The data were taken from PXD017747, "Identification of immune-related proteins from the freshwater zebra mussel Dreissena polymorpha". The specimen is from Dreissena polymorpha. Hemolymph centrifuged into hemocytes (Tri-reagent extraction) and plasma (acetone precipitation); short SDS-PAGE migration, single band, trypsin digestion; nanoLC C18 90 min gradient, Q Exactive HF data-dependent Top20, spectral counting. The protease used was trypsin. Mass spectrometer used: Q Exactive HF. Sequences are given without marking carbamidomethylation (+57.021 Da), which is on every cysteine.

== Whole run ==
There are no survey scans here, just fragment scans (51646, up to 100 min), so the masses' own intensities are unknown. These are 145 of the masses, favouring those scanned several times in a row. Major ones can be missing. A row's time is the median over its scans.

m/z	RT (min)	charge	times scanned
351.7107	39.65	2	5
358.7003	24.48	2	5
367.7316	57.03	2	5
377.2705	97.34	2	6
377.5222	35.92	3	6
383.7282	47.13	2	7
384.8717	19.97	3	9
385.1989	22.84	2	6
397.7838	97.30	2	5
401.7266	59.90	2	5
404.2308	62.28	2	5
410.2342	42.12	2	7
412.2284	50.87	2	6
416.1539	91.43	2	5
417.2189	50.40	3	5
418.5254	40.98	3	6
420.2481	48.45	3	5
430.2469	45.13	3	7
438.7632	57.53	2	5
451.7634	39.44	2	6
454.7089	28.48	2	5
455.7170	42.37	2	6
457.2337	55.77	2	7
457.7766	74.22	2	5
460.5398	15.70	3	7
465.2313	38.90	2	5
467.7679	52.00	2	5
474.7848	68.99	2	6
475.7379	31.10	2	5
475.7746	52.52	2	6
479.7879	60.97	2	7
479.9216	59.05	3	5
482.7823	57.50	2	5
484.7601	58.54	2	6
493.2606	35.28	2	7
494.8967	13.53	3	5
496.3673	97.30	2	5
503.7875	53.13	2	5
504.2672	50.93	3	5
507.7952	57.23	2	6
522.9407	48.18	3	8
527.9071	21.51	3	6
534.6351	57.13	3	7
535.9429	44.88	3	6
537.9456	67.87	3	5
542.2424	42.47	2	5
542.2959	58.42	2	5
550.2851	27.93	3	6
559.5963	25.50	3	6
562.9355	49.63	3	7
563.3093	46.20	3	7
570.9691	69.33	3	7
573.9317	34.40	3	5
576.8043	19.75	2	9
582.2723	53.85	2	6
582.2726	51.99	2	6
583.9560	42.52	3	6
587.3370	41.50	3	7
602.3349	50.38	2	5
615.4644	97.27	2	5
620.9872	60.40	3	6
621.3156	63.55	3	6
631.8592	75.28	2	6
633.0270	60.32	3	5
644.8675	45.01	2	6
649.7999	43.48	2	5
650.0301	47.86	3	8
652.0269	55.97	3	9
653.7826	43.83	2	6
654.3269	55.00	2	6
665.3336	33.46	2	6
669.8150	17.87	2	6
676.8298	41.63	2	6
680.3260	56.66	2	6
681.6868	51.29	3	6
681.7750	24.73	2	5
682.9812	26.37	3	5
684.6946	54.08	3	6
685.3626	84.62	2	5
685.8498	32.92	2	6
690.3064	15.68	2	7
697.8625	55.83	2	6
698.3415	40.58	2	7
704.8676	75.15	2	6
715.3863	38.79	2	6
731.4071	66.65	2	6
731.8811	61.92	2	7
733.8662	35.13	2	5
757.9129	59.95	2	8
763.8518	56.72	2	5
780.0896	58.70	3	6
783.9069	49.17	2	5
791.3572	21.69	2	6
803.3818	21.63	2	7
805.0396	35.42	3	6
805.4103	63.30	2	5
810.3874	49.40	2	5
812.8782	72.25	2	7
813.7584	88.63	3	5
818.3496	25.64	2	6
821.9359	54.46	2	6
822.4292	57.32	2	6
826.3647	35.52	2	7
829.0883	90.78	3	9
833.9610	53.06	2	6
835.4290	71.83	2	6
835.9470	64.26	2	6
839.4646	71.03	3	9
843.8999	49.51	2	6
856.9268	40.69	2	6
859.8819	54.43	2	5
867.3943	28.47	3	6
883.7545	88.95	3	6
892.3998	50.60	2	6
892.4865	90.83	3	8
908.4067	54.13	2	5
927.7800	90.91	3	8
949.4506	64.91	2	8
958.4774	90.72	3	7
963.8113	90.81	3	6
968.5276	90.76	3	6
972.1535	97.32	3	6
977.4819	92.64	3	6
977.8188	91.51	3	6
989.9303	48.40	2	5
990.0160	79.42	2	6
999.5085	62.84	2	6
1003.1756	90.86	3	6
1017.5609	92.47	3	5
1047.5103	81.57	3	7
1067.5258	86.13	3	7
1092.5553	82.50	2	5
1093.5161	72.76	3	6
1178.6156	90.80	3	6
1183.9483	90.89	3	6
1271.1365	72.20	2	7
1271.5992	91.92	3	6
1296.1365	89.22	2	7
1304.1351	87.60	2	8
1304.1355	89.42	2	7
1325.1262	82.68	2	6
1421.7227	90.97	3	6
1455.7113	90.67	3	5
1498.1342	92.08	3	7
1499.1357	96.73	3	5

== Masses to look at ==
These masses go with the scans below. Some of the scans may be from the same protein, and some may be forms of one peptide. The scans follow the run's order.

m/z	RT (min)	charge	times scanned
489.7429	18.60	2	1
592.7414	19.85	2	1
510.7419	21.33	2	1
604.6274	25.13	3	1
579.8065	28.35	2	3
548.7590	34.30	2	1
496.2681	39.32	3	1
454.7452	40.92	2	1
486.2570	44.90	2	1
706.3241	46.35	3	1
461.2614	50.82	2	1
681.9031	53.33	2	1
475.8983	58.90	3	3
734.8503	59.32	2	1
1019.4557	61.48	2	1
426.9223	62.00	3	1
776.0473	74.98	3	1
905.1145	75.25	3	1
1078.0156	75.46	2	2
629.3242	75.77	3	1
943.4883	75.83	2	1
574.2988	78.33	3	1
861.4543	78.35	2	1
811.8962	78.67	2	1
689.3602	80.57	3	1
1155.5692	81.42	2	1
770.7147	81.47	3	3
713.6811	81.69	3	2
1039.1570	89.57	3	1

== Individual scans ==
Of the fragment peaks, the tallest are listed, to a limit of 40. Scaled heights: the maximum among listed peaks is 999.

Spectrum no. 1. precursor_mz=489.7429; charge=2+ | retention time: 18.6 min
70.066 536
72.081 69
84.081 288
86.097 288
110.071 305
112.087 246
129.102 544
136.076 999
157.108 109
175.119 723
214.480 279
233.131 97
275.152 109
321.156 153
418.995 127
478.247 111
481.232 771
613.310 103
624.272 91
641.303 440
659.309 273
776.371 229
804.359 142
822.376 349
Fragment matches:
- y1 +R, 175.119
- y5, 659.309
- y6 +Y, 822.376
- b4, 478.247
- b5 +Y, 641.303
- b5++, 321.156
- b6 +Y, 804.359
- y1-H2O, 157.108
- b5-NH3, 624.272
- a5, 613.310
- a6, 776.371
- prec-NH3++, 481.232
- immonium R-NH3, 112.087
- immonium Y, 136.076
Rank 1: RYASYYR
How sure: 99%
Protein: lysozyme (DPMN_180272, A0A9D4EFK7)

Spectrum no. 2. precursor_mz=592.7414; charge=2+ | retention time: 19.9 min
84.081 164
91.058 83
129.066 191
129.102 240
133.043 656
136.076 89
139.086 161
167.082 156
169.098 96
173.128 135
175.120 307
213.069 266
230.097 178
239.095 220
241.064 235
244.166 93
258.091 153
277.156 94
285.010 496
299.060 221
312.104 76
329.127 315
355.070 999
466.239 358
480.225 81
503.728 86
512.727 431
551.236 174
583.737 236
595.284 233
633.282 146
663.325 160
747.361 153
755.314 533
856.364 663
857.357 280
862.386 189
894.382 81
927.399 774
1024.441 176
Fragment matches:
- y1 +R, 175.120
- y4 +GYA, 466.239
- y5 +E, 595.284
- y6 +C, 755.314
- y7 +T, 856.364
- y8 +A, 927.399
- y9 +P, 1024.441
- y9++, 512.727
- b2 +CP, 258.091
- b3 +A, 329.127
- y9-H2O++, 503.728
- a1, 133.043
- a2, 230.097
- prec-H2O++, 583.737
- int PA, 169.098
- immonium Y, 136.076
Rank 1: CPATCEGYAR
How sure: 90%
Protein: lysozyme (DPMN_180272, A0A9D4EFK7)

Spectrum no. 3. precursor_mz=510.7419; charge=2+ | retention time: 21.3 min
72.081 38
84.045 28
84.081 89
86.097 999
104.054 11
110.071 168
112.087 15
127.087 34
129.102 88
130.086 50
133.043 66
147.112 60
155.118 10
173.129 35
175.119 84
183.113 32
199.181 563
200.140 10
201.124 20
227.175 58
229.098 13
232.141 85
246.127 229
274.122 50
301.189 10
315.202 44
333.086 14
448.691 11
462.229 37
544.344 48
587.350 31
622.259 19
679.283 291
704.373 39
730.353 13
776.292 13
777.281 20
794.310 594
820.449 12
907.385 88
Fragment matches:
- y1 +R, 175.119
- y2 +G, 232.141
- y4 +TE, 462.229
- y5 +C, 622.259
- y6 +G, 679.283
- y7 +D, 794.310
- y8 +I, 907.385
- b2 +II, 227.175
- y7-H2O, 776.292
- y7-NH3, 777.281
- a2, 199.181
- int DGC, 333.086
- immonium E-H2O, 84.045
- immonium L/I, 86.097
- immonium R-NH3, 112.087
- immonium C(cam), 133.043
Rank 1: IIDGCTEGR
How sure: 99%
Protein: Uncharacterized protein (DPMN_186528, A0A9D4DNF8)

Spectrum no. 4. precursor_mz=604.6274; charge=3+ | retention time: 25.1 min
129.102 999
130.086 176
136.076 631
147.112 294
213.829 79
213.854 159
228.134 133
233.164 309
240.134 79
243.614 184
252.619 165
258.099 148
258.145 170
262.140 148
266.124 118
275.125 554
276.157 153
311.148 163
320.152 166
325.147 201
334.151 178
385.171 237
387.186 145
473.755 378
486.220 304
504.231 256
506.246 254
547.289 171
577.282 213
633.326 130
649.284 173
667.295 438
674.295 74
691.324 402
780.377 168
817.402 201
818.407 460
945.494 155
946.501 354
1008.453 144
Fragment matches:
- y1 +K, 147.112
- y2 +E, 276.157
- y4 +TE, 506.246
- y5 +A, 577.282
- y6 +N, 691.324
- b2 +HH, 275.125
- b4 +QT, 504.231
- b4++, 252.619
- b5 +Y, 667.295
- b5++, 334.151
- b6 +I, 780.377
- y1-H2O, 129.102
- y1-NH3, 130.086
- y2-H2O, 258.145
- y3-H2O, 387.186
- y6-NH3, 674.295
- b3-H2O, 385.171
- b4-H2O, 486.220
- b4-H2O++, 243.614
- b5-H2O, 649.284
- b5-H2O++, 325.147
- int IN, 228.134
- int HQ, 266.124
- immonium Y, 136.076
Rank 1: HHQTYINNLNATEEK
How sure: 99%
Protein: Superoxide dismutase (DPMN_013072, A0A9D4N6P8)

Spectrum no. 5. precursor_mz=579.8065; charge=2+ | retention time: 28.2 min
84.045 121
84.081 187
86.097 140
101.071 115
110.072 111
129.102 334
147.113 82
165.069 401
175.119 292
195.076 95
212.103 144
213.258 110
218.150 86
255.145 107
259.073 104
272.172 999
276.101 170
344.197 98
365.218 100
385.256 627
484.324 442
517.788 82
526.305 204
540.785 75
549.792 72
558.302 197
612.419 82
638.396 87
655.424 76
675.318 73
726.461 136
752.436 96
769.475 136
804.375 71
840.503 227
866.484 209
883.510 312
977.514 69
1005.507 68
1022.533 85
Fragment matches:
- y1 +R, 175.119
- y2 +P, 272.172
- y3 +L, 385.256
- y4 +V, 484.324
- y5 +K(carb), 655.424
- y6 +N, 769.475
- y7 +N, 883.510
- b2 +M(ox)Q, 276.101
- y2-NH3, 255.145
- y5-NH3, 638.396
- y6-NH3, 752.436
- y7-NH3, 866.484
- b2-CH4SO, 212.103
- b2-NH3, 259.073
- immonium Q-NH3, 84.045
- immonium L/I, 86.097
- immonium Q, 101.071
Rank 1: M(ox)QNNK(carb)VLPR
How sure: 90%
Protein: Alpha-macroglobulin receptor-binding domain-containing protein (DPMN_092859, A0A9D4L2A4)

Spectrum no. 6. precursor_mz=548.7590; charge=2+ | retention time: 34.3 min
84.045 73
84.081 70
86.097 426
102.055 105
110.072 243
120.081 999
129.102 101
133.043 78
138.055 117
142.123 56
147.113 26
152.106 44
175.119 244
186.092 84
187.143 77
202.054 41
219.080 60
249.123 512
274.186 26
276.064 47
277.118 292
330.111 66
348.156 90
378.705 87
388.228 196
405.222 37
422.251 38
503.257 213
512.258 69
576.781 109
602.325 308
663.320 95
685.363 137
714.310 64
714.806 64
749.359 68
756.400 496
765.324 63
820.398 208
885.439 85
Fragment matches:
- y1 +R, 175.119
- y2 +V, 274.186
- y3 +N, 388.228
- y4 +D, 503.257
- y5 +V, 602.325
- y6 +M(ox), 749.359
- y7 +A, 820.398
- b2 +FE, 277.118
- b3 +A, 348.156
- y6-CH4SO, 685.363
- y7-CH4SO, 756.400
- y8-CH4SO, 885.439
- a2, 249.123
- int AM(ox), 219.080
- immonium E-H2O, 84.045
- immonium E, 102.055
- immonium F, 120.081
Rank 1: FEAM(ox)VDNVR
How sure: 75%

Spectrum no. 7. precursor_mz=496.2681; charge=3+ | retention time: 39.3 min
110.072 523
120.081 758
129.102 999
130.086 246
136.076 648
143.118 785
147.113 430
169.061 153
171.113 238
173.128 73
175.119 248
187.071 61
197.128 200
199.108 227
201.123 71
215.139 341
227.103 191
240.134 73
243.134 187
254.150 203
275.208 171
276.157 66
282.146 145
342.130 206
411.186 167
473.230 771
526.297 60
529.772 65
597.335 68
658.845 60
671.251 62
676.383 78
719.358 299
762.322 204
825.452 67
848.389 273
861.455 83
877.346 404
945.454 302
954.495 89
Fragment matches:
- y1 +K, 147.113
- y2 +E, 276.157
- y4 +HI, 526.297
- y5 +A, 597.335
- y7 +EV, 825.452
- y8 +E, 954.495
- y11++ +FSK, 658.845
- b2 +GL, 171.113
- y1-H2O, 129.102
- y1-NH3, 130.086
- a2, 143.118
- immonium H, 110.072
- immonium F, 120.081
Rank 1: GLFSKEEVAHIEK
How sure: 99%
Protein: Uncharacterized protein (DPMN_149074, A0A9D4FAR2)

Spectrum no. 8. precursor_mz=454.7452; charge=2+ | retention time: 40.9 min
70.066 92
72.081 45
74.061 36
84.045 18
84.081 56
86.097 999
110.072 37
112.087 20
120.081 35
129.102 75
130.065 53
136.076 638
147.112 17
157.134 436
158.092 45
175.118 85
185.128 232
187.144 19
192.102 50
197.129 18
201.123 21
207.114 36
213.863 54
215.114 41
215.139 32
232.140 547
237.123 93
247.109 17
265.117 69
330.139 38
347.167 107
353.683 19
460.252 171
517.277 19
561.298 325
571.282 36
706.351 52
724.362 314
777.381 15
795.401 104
Fragment matches:
- y1 +R, 175.118
- y2 +G, 232.140
- y3 +D, 347.167
- y4 +I, 460.252
- y5 +T, 561.298
- y6 +Y, 724.362
- y7 +A, 795.401
- b2 +LA, 185.128
- y1-NH3, 158.092
- y2-NH3, 215.114
- y3-NH3, 330.139
- y6-H2O, 706.351
- y6-H2O++, 353.683
- a2, 157.134
- int TI-CO, 187.144
- int TI-H2O, 197.129
- int TI, 215.139
- int YT-CO, 237.123
- int YT-H2O, 247.109
- int YT, 265.117
- immonium T, 74.061
- immonium L/I, 86.097
- immonium R-NH3, 112.087
- immonium Y, 136.076
Rank 1: LAYTIDGR
How sure: 99%
Protein: Uncharacterized protein (DPMN_186528, A0A9D4DNF8)

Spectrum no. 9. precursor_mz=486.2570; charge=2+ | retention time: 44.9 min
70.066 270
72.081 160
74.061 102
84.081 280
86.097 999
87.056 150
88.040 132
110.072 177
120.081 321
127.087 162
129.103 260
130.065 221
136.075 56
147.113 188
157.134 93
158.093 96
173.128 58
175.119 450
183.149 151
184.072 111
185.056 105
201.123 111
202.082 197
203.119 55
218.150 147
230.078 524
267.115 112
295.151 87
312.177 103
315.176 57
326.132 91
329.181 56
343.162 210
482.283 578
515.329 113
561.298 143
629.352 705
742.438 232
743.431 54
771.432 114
Fragment matches:
- y1 +R, 175.119
- y2 +H, 312.177
- y4 +GL, 482.283
- y5 +F, 629.352
- y5++, 315.176
- y6 +L, 742.438
- b2 +ND, 230.078
- b3 +L, 343.162
- y1-NH3, 158.093
- y2-NH3, 295.151
- b3-NH3, 326.132
- a1, 87.056
- a2, 202.082
- immonium L/I, 86.097
- immonium D, 88.040
- immonium H, 110.072
- immonium F, 120.081
Rank 1: NDLFGLHR
How sure: 99%
Protein: UDP-N-acetylglucosamine diphosphorylase (DPMN_012763, A0A9D4N328)

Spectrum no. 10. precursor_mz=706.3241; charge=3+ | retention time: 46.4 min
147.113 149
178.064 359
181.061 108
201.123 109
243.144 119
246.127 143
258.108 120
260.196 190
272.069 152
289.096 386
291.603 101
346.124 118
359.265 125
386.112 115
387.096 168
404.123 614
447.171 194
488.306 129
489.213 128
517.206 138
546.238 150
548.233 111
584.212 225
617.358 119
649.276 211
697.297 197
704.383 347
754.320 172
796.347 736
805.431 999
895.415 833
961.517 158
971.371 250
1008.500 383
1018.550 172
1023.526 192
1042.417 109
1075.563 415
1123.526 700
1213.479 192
Fragment matches:
- y1 +K, 147.113
- y2 +L, 260.196
- y6, 704.383
- y7 +T, 805.431
- y9 +GV, 961.517
- y10 +G, 1018.550
- b12, 1213.479
- b3-H2O, 258.108
Rank 1: STSEAMEDFTGGVTETVDLK
How sure: 90%
Protein: Calpain catalytic domain-containing protein (DPMN_099114, A0A9D4LEW5)

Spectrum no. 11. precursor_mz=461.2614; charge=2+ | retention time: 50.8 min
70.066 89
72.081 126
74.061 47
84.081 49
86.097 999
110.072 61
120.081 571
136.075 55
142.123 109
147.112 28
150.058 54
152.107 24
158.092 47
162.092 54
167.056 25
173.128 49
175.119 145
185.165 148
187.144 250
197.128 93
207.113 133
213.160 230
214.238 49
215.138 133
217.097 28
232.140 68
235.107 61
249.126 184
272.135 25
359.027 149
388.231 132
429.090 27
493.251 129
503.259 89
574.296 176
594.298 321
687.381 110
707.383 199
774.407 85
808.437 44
Fragment matches:
- y1 +R, 175.119
- y2 +G, 232.140
- y4 +FN, 493.251
- y5 +T, 594.298
- y6 +I, 707.383
- y7 +T, 808.437
- b2 +LT, 215.138
- y1-NH3, 158.092
- b2-H2O, 197.128
- a2, 187.144
- immonium T, 74.061
- immonium L/I, 86.097
- immonium F, 120.081
Rank 1: LTITFNGR
How sure: 99%
Protein: DUF4773 domain-containing protein (DPMN_181113, A0A9D4DBQ6)
Likely interfering peptide: FSLADVNR, charge 2, m/z 461.24; its peaks: b2 235.107, y3 388.231, y4 503.259, y5 574.296, y6 687.381, y7 774.407

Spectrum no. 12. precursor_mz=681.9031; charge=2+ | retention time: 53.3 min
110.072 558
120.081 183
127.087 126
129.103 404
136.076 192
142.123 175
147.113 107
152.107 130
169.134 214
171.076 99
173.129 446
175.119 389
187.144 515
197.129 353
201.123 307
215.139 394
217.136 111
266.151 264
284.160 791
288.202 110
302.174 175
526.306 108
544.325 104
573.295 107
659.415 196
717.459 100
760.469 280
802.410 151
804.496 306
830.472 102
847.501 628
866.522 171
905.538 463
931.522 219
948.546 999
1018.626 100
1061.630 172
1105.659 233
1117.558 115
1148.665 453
Fragment matches:
- y1 +R, 175.119
- y2 +I, 288.202
- y5 +SK(carb)I, 659.415
- y6 +T, 760.469
- y7 +S, 847.501
- y8 +T, 948.546
- y9 +L, 1061.630
- y10 +S, 1148.665
- b2 +LT, 215.139
- b3 +S, 302.174
- y7-NH3, 830.472
- y8-NH3, 931.522
- b2-H2O, 197.129
- b3-H2O, 284.160
- a2, 187.144
- int SL-CO, 173.129
- int SL, 201.123
Rank 1: LTSLTSTSK(carb)IIR
How sure: 90%
Protein: Uncharacterized protein (DPMN_186528, A0A9D4DNF8)

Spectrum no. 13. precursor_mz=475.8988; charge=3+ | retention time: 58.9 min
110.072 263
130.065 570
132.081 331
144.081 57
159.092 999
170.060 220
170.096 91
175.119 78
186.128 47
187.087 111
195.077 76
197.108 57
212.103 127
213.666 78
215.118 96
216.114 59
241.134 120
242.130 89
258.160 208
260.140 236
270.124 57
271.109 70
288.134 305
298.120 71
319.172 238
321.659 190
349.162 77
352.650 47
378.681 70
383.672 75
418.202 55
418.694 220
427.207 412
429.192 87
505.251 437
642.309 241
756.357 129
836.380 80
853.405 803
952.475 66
Fragment matches:
- y1 +R, 175.119
- y3 +SG, 319.172
- y4 +W, 505.251
- y5 +H, 642.309
- y5++, 321.659
- y6 +N, 756.357
- y6++, 378.681
- y7 +P, 853.405
- y7++, 427.207
- y8 +V, 952.475
- b2 +WT, 288.134
- y7-NH3, 836.380
- y7-H2O++, 418.202
- y7-NH3++, 418.694
- b2-H2O, 270.124
- a2, 260.140
- int PN, 212.103
- int PNH, 349.162
- immonium H, 110.072
- immonium W, 159.092
Rank 1: WTWVPNHWSGR
How sure: 99%
Protein: Thaumatin-like protein (DPMN_098697, A0A9D4LCL7)

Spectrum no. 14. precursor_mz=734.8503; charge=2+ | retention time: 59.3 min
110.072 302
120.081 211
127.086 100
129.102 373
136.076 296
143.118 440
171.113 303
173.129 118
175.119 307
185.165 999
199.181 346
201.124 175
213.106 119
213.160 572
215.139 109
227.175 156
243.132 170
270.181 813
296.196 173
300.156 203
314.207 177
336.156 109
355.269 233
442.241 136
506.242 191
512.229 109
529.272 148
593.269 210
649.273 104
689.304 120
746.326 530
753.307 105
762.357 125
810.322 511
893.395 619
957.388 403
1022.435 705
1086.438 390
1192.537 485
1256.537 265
Fragment matches:
- y1 +R, 175.119
- y4 +PM(ox)S, 506.242
- y5 +S, 593.269
- y6 +C, 753.307
- y7 +G, 810.322
- y8 +F, 957.388
- y9 +E, 1086.438
- y11 +GI, 1256.537
- b2 +LV, 213.160
- b3 +G, 270.181
- y4-CH4SO, 442.241
- y5-CH4SO, 529.272
- y6-CH4SO, 689.304
- y7-CH4SO, 746.326
- y8-CH4SO, 893.395
- y9-CH4SO, 1022.435
- y11-CH4SO, 1192.537
- a2, 185.165
- int GI-CO, 143.118
- int GI, 171.113
- int IE-CO, 215.139
- int IE, 243.132
- int GIE, 300.156
- immonium F, 120.081
Rank 1: LVGIEFGCSPM(ox)SR
How sure: 99%
Protein: Uncharacterized protein (DPMN_186528, A0A9D4DNF8)

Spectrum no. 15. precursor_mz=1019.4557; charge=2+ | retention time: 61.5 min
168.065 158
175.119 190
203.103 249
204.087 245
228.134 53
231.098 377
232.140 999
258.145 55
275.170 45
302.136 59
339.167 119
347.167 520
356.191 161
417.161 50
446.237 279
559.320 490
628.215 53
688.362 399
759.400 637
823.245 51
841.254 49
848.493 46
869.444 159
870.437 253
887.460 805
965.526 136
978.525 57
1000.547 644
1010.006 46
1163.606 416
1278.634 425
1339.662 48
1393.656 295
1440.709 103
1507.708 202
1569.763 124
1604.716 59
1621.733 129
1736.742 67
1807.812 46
Fragment matches:
- y1 +R, 175.119
- y2 +G, 232.140
- y3 +D, 347.167
- y4 +V, 446.237
- y5 +L, 559.320
- y6 +E, 688.362
- y7 +A, 759.400
- y8 +Q, 887.460
- y9 +I, 1000.547
- y10 +Y, 1163.606
- y11 +D, 1278.634
- y12 +D, 1393.656
- y13 +N, 1507.708
- y14 +N, 1621.733
- y16 +AD, 1807.812
- b2 +TE, 231.098
- b3 +A, 302.136
- b4 +D, 417.161
- y8-H2O, 869.444
- y8-NH3, 870.437
- y14-NH3, 1604.716
- b6-NH3, 628.215
- a2, 203.103
Rank 1: TEADNNDDYIQAELVDGR
How sure: 99%
Protein: Uncharacterized protein (DPMN_186528, A0A9D4DNF8)
Likely interfering peptide: LNAGIETNFDDKFNALQK, charge 2, m/z 1019.52; its peaks: b2 228.134, y2 275.170, b4 356.191, y11 1339.662, y12 1440.709, y13 1569.763

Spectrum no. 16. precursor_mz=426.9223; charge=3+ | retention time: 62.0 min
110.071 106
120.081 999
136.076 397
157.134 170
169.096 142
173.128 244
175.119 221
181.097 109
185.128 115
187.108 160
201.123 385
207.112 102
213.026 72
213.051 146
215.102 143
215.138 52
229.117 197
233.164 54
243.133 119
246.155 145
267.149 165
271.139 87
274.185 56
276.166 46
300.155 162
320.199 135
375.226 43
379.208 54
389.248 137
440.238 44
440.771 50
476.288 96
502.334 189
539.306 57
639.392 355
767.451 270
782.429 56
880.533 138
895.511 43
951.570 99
Fragment matches:
- y1 +R, 175.119
- y2 +T, 276.166
- y3 +L, 389.248
- y4 +I, 502.334
- y5 +H, 639.392
- y5++, 320.199
- y6 +Q, 767.451
- y7 +L, 880.533
- y7++, 440.771
- y8 +A, 951.570
- y8++, 476.288
- b2 +VD, 215.102
- y6-H2O++, 375.226
- a2, 187.108
- int DLA, 300.155
- int LQH, 379.208
- immonium H, 110.071
Rank 1: VDLALQHILTR
How sure: 99%
Protein: VWFA domain-containing protein (DPMN_014837, A0A9D4NBR2)

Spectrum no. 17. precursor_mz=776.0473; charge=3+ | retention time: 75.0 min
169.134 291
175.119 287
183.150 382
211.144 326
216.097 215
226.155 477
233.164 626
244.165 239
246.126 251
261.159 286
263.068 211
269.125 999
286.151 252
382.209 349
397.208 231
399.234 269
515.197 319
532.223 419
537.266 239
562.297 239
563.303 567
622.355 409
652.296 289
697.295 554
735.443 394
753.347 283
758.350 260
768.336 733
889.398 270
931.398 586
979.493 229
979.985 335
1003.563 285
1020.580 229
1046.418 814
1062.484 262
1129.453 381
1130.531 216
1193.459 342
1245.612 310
Fragment matches:
- y4, 537.266
- y5 +C, 697.295
- y6 +A, 768.336
- y7 +Y, 931.398
- b2 +K(carb)N, 286.151
- b3 +L, 399.234
- b2-NH3, 269.125
- b3-NH3, 382.209
Rank 1: K(carb)NLPKPVDALM(ox)EYACNFEK
How sure: 35%
Protein: Alpha-macroglobulin receptor-binding domain-containing protein (DPMN_092859, A0A9D4L2A4), if the peptide is right

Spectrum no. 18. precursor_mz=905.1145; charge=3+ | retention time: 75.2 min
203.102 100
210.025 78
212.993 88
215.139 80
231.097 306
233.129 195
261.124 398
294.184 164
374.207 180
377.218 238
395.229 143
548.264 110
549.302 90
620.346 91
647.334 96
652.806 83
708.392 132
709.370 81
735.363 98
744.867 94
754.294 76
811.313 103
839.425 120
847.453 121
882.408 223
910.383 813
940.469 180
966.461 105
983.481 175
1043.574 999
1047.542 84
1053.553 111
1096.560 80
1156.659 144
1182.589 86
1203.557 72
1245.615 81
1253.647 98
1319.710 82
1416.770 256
Fragment matches: no assignments
Rank 1: unidentified

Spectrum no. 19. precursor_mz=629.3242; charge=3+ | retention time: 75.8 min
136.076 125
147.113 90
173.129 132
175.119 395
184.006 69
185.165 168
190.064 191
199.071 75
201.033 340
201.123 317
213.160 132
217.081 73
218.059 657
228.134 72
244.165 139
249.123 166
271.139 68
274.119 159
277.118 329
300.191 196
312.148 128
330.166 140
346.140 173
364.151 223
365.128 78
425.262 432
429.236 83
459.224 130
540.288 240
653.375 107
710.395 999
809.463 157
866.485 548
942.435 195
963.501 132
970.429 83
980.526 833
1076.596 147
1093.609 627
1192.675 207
Fragment matches:
- y1 +R, 175.119
- y3 +LH, 425.262
- y4 +D, 540.288
- y5 +I, 653.375
- y6 +G, 710.395
- y7 +V, 809.463
- y8 +G, 866.485
- y9 +N, 980.526
- y10 +I, 1093.609
- y11 +V, 1192.675
- b2 +GC, 218.059
- b3 +F, 365.128
- y9-NH3, 963.501
- a2, 190.064
- int SL-CO, 173.129
- int LV-CO, 185.165
- int ES-H2O, 199.071
- int SL, 201.123
- int LV, 213.160
- int ES, 217.081
- int IN, 228.134
- int FE-CO, 249.123
- int NGV, 271.139
- int FE, 277.118
- int SLV, 300.191
- int ESL, 330.166
- int FES-H2O, 346.140
- int FES, 364.151
- int ESLV, 429.236
Rank 1: GCFESLVINGVGIDLHR
How sure: 99%
Protein: Uncharacterized protein (DPMN_186528, A0A9D4DNF8)

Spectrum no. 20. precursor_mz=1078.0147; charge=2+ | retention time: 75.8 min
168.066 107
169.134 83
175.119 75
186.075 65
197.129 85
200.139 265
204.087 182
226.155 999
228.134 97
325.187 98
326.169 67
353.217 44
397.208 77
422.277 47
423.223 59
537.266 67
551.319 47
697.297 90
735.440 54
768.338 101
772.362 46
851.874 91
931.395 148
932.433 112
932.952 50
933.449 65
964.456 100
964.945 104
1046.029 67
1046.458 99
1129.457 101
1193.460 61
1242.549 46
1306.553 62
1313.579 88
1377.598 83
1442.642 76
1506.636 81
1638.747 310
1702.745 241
Fragment matches:
- y3 +FEK, 423.223
- y4 +N, 537.266
- y5 +C, 697.297
- y6 +A, 768.338
- y7 +Y, 931.395
- y12, 1506.636
- y14 +PV, 1702.745
- y14++, 851.874
- y16++ +PK, 964.456
- b2 +NL, 228.134
- b3 +P, 325.187
- y14-CH4SO, 1638.747
- a2, 200.139
- int PKPV, 422.277
Rank 1: NLPKPVDALM(ox)EYACNFEK
How sure: 99%
Protein: Alpha-macroglobulin receptor-binding domain-containing protein (DPMN_092859, A0A9D4L2A4)

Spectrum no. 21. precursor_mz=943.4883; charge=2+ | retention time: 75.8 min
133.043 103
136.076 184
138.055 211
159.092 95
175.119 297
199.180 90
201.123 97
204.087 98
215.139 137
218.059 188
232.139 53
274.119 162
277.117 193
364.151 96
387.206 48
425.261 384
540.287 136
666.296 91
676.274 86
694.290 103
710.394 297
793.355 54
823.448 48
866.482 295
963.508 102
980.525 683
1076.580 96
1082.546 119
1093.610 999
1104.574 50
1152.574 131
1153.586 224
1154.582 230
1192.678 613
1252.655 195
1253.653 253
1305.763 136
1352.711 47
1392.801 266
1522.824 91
Same neutral mass as scan 19, at another charge and at about the same time. Shared peaks include scan 19's y1, y3, y4, y6, y8, y9, y10 and y11.
Fragment matches:
- y1 +R, 175.119
- y3 +LH, 425.261
- y4 +D, 540.287
- y6 +GI, 710.394
- y8 +GV, 866.482
- y9 +N, 980.525
- y10 +I, 1093.610
- y11 +V, 1192.678
- y12 +L, 1305.763
- y13 +S, 1392.801
- b2 +GC, 218.059
- b6, 694.290
- b7 +V, 793.355
- y9-NH3, 963.508
- y10-NH3, 1076.580
- b6-H2O, 676.274
- a6, 666.296
- int SL, 201.123
- int FE, 277.117
- int FES, 364.151
- immonium C(cam), 133.043
Rank 1: GCFESLVINGVGIDLHR
How sure: 90%
Protein: Uncharacterized protein (DPMN_186528, A0A9D4DNF8)

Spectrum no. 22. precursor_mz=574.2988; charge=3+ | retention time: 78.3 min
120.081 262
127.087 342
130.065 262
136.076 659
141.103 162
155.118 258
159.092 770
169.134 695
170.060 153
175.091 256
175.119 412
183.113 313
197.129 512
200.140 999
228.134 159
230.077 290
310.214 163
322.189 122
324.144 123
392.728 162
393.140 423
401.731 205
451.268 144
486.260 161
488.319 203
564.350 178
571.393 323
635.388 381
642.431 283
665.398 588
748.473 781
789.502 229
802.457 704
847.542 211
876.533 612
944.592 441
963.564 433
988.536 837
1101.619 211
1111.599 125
Fragment matches:
- y1 +R, 175.119
- y3 +YI, 451.268
- y4 +L, 564.350
- y5 +T, 665.398
- y6 +H, 802.457
- y6++, 401.731
- y7 +W, 988.536
- y8 +I, 1101.619
- b2 +NL, 228.134
- y6-H2O++, 392.728
- y7-NH3++, 486.260
- a2, 200.140
- int ND, 230.077
- int WH, 324.144
- int NDY, 393.140
- immonium Y, 136.076
- immonium W, 159.092
Rank 1: NLNDYIWHTLYIR
How sure: 99%
Protein: Uncharacterized protein (DPMN_186528, A0A9D4DNF8)

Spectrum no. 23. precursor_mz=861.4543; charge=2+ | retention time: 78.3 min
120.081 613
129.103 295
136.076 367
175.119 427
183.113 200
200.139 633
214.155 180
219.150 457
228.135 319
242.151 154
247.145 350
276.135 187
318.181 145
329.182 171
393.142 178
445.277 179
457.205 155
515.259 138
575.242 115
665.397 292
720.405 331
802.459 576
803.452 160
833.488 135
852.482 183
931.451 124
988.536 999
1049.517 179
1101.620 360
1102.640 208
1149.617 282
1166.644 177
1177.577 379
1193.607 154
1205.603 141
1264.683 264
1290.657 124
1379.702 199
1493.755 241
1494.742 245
Fragment matches:
- y1 +R, 175.119
- y5, 665.397
- y6 +H, 802.459
- y7 +W, 988.536
- y8 +I, 1101.620
- y9 +Y, 1264.683
- y10 +D, 1379.702
- y11 +N, 1493.755
- b2 +NL, 228.135
- b4 +ND, 457.205
- a2, 200.139
- int NDY, 393.142
- int HTLY, 515.259
- immonium Y, 136.076
Rank 1: NLNDYIWHTLYIR as its M+1 isotope
How sure: 90%
Protein: Uncharacterized protein (DPMN_186528, A0A9D4DNF8)

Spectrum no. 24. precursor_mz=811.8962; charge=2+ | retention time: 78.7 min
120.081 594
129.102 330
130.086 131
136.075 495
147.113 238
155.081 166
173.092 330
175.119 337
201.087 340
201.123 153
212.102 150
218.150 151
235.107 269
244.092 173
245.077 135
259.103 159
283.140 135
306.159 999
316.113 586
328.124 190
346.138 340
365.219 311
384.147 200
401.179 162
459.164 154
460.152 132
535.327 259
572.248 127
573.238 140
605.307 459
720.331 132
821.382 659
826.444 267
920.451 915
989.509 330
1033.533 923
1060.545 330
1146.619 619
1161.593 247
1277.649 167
Fragment matches:
- y1 +R, 175.119
- y5, 605.307
- y6 +D, 720.331
- y7 +T, 821.382
- y8 +V, 920.451
- y9 +L, 1033.533
- y10 +L, 1146.619
- y11 +M, 1277.649
- b3 +SGN, 259.103
- b4 +S, 346.138
- b4-H2O, 328.124
- b5-H2O, 459.164
- b5-NH3, 460.152
- b6-H2O, 572.248
- b6-NH3, 573.238
- int VT, 201.123
Rank 1: SGNSMLLVTDPLGM(diox)R
How sure: 85%
Protein: Uncharacterized protein (DPMN_186528, A0A9D4DNF8)

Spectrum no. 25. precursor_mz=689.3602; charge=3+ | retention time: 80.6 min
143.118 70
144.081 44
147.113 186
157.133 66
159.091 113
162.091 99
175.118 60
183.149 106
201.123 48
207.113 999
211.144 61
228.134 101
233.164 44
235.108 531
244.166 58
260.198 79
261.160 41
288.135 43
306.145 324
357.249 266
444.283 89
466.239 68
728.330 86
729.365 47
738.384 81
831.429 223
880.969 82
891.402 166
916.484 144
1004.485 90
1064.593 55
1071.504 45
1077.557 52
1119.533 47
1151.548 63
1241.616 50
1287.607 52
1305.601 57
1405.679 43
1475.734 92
Fragment matches:
- y1 +K, 147.113
- y2 +L, 260.198
- y3 +P, 357.249
- y4 +S, 444.283
- y12++, 738.384
- y13++ +W, 831.429
- y14++ +V, 880.969
- y15++ +A, 916.484
- b2 +SF, 235.108
- b3 +A, 306.145
- b12, 1475.734
- b3-H2O, 288.135
- b12-H2O++, 729.365
- a2, 207.113
- int PL-CO, 183.149
- int PL, 211.144
- immonium W, 159.091
Rank 1: SFAVWEVLREEEFSPLK
How sure: 99%
Protein: UDP-N-acetylglucosamine diphosphorylase (DPMN_012763, A0A9D4N328)

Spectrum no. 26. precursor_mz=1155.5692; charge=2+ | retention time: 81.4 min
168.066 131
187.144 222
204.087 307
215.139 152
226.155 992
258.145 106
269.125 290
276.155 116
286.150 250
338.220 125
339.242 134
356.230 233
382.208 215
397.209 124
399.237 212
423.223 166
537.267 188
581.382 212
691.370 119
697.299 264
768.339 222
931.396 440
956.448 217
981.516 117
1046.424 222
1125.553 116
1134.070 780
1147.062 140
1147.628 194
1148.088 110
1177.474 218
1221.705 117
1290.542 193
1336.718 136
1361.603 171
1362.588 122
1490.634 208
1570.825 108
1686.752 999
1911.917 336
Relative to scan 20, this peptide measures about 155.11 Da heavier. Recurring here: that scan's y3, y4, y5, y6 and y7.
Fragment matches:
- y2 +EK, 276.155
- y3 +F, 423.223
- y4 +N, 537.267
- y5 +C, 697.299
- y6 +A, 768.339
- y7 +Y, 931.396
- y12, 1490.634
- y14 +PV, 1686.752
- y16 +PK, 1911.917
- y16++, 956.448
- b2 +K(carb)N, 286.150
- b3 +L, 399.237
- y2-H2O, 258.145
- b2-NH3, 269.125
- b3-NH3, 382.208
- prec-NH3++, 1147.062
- int PK, 226.155
Rank 1: K(carb)NLPKPVDALMEYACNFEK
How sure: 75%
Close rivals: (carb)-KNLPKPVDALMEYACNFEK (15%)
Protein: Alpha-macroglobulin receptor-binding domain-containing protein (DPMN_092859, A0A9D4L2A4)

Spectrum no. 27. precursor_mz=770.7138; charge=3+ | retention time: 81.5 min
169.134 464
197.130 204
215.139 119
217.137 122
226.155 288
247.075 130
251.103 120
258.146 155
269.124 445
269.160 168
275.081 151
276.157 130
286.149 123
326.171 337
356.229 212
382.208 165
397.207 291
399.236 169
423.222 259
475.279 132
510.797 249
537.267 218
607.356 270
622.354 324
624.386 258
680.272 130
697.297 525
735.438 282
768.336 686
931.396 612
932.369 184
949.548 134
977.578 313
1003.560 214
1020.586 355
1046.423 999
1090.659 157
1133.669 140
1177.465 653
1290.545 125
Relative to scan 20, the neutral mass is about 155.10 Da heavier. Recurring here: that scan's y3, y4, y5, y6 and y7.
Fragment matches:
- y2 +EK, 276.157
- y3 +F, 423.222
- y4 +N, 537.267
- y5 +C, 697.297
- y6 +A, 768.336
- y7 +Y, 931.396
- b2 +(carb)-KN, 286.149
- b3 +L, 399.236
- b5 +PK, 624.386
- y2-H2O, 258.146
- y5-NH3, 680.272
- b2-NH3, 269.124
- b3-NH3, 382.208
- b5-NH3, 607.356
Rank 1: (carb)-KNLPKPVDALMEYACNFEK
How sure: 55%
Close rivals: K(carb)NLPKPVDALMEYACNFEK (35%)
Protein: Alpha-macroglobulin receptor-binding domain-containing protein (DPMN_092859, A0A9D4L2A4)

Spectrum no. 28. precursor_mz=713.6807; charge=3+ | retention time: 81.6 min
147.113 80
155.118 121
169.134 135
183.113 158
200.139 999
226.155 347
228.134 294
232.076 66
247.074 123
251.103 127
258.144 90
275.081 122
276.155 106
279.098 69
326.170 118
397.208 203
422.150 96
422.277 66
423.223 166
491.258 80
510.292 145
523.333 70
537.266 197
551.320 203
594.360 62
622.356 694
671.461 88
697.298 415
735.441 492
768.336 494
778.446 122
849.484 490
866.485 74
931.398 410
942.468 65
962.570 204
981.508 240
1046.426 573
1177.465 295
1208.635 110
Against scan 20, the neutral mass is about 15.99 Da lighter. Shared peaks include that scan's b2, y3, y4, y5, y6 and y7.
Fragment matches:
- y1 +K, 147.113
- y2 +E, 276.155
- y3 +F, 423.223
- y4 +N, 537.266
- y5 +C, 697.298
- y6 +A, 768.336
- y7 +Y, 931.398
- b2 +NL, 228.134
- b11, 1208.635
- y2-H2O, 258.144
- a2, 200.139
- int CNF, 422.150
- int PKPV, 422.277
Rank 1: NLPKPVDALMEYACNFEK
How sure: 90%
Protein: Alpha-macroglobulin receptor-binding domain-containing protein (DPMN_092859, A0A9D4L2A4)

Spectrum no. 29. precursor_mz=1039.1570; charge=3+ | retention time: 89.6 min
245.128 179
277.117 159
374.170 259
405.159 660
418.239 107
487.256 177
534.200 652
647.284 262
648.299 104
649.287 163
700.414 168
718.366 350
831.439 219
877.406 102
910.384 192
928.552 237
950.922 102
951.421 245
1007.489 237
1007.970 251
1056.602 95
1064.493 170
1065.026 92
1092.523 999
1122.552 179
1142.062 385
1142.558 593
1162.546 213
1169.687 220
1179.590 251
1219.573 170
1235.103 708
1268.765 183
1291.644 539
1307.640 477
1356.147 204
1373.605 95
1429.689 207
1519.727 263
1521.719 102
Fragment matches:
- y6, 718.366
- y7 +L, 831.439
- y10 +GYA, 1122.552
- y11 +G, 1179.590
- y12 +Q, 1307.640
- y18++, 950.922
- y19++ +L, 1007.489
- y21++ +GI, 1092.523
- y22++ +V, 1142.062
- y23++ +W, 1235.103
- y24++ +I, 1291.644
- y25++ +E, 1356.147
- y26++ +F, 1429.689
- b3 +CPF, 405.159
- b4 +E, 534.200
- b5 +I, 647.284
- y11-NH3, 1162.546
- int PF, 245.128
- int FE, 277.117
- int PFE, 374.170
- int PFEI, 487.256
- y22++ iso1, 1142.558
Rank 1: CPFEIWVGILGNTSPDQGGYALGAWQTR with a sodium ion in place of a proton (+21.982 Da); the site is not settled
How sure: 40%
Protein: Thaumatin-like protein (DPMN_098697, A0A9D4LCL7), if the peptide is right

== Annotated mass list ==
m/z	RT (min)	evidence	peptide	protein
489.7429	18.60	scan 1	RYASYYR	lysozyme (A0A9D4EFK7)
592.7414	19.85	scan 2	CPATCEGYAR	lysozyme (A0A9D4EFK7)
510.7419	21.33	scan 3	IIDGCTEGR	Uncharacterized protein (A0A9D4DNF8)
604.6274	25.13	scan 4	HHQTYINNLNATEEK	Superoxide dismutase (A0A9D4N6P8)
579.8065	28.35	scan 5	M(ox)QNNK(carb)VLPR	Alpha-macroglobulin receptor-binding domain-containing protein (A0A9D4L2A4)
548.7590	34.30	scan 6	FEAM(ox)VDNVR (uncertain)	-
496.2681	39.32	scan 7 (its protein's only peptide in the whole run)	GLFSKEEVAHIEK	Uncharacterized protein (A0A9D4FAR2) (rests on one peptide)
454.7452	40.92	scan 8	LAYTIDGR	Uncharacterized protein (A0A9D4DNF8)
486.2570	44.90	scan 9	NDLFGLHR	UDP-N-acetylglucosamine diphosphorylase (A0A9D4N328)
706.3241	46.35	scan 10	STSEAMEDFTGGVTETVDLK	Calpain catalytic domain-containing protein (A0A9D4LEW5)
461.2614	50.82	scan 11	LTITFNGR	DUF4773 domain-containing protein (A0A9D4DBQ6)
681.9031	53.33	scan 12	LTSLTSTSK(carb)IIR	Uncharacterized protein (A0A9D4DNF8)
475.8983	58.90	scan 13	WTWVPNHWSGR	Thaumatin-like protein (A0A9D4LCL7)
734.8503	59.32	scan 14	LVGIEFGCSPM(ox)SR	Uncharacterized protein (A0A9D4DNF8)
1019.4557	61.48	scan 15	TEADNNDDYIQAELVDGR	Uncharacterized protein (A0A9D4DNF8)
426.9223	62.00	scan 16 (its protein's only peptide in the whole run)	VDLALQHILTR	VWFA domain-containing protein (A0A9D4NBR2) (rests on one peptide)
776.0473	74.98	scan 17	K(carb)NLPKPVDALM(ox)EYACNFEK (only a guess)	Alpha-macroglobulin receptor-binding domain-containing protein (A0A9D4L2A4), if the peptide is right
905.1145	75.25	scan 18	unknown	-
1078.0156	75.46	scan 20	NLPKPVDALM(ox)EYACNFEK	Alpha-macroglobulin receptor-binding domain-containing protein (A0A9D4L2A4)
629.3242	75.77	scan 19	GCFESLVINGVGIDLHR	Uncharacterized protein (A0A9D4DNF8)
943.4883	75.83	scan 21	GCFESLVINGVGIDLHR	Uncharacterized protein (A0A9D4DNF8)
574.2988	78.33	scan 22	NLNDYIWHTLYIR	Uncharacterized protein (A0A9D4DNF8)
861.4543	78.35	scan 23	NLNDYIWHTLYIR as its M+1 isotope	Uncharacterized protein (A0A9D4DNF8)
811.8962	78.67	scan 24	SGNSMLLVTDPLGM(diox)R	Uncharacterized protein (A0A9D4DNF8)
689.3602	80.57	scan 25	SFAVWEVLREEEFSPLK	UDP-N-acetylglucosamine diphosphorylase (A0A9D4N328)
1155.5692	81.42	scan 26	K(carb)NLPKPVDALMEYACNFEK (site uncertain)	Alpha-macroglobulin receptor-binding domain-containing protein (A0A9D4L2A4)
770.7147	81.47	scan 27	(carb)-KNLPKPVDALMEYACNFEK (site uncertain)	Alpha-macroglobulin receptor-binding domain-containing protein (A0A9D4L2A4)
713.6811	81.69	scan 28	NLPKPVDALMEYACNFEK	Alpha-macroglobulin receptor-binding domain-containing protein (A0A9D4L2A4)
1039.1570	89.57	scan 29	CPFEIWVGILGNTSPDQGGYALGAWQTR with a sodium ion in place of a proton (+21.982 Da) (unlocalised) (only a guess)	Thaumatin-like protein (A0A9D4LCL7), if the peptide is right

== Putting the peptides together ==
- Scans 1 and 2: 2 peptides of lysozyme (DPMN_180272, A0A9D4EFK7). These scans cover residues 182-198 of its 228 residues.
- Scans 3, 8, 12, 14, 15, 19, 21, 22, 23 and 24: 8 peptides of Uncharacterized protein (DPMN_186528, A0A9D4DNF8). These scans cover residues 31-42, 260-274, 400-416, 423-435, 514-531, 550-562, 711-718 and 821-829 of its 1010 residues.
- Scans 5, 20, 26, 27 and 28: 3 peptides of Alpha-macroglobulin receptor-binding domain-containing protein (DPMN_092859, A0A9D4L2A4). These scans cover residues 340-348 and 461-479 of its 598 residues. Scan 17 may belong here too.
- Scans 9 and 25: 2 peptides of UDP-N-acetylglucosamine diphosphorylase (DPMN_012763, A0A9D4N328). These scans cover residues 421-437 and 452-459 of its 548 residues.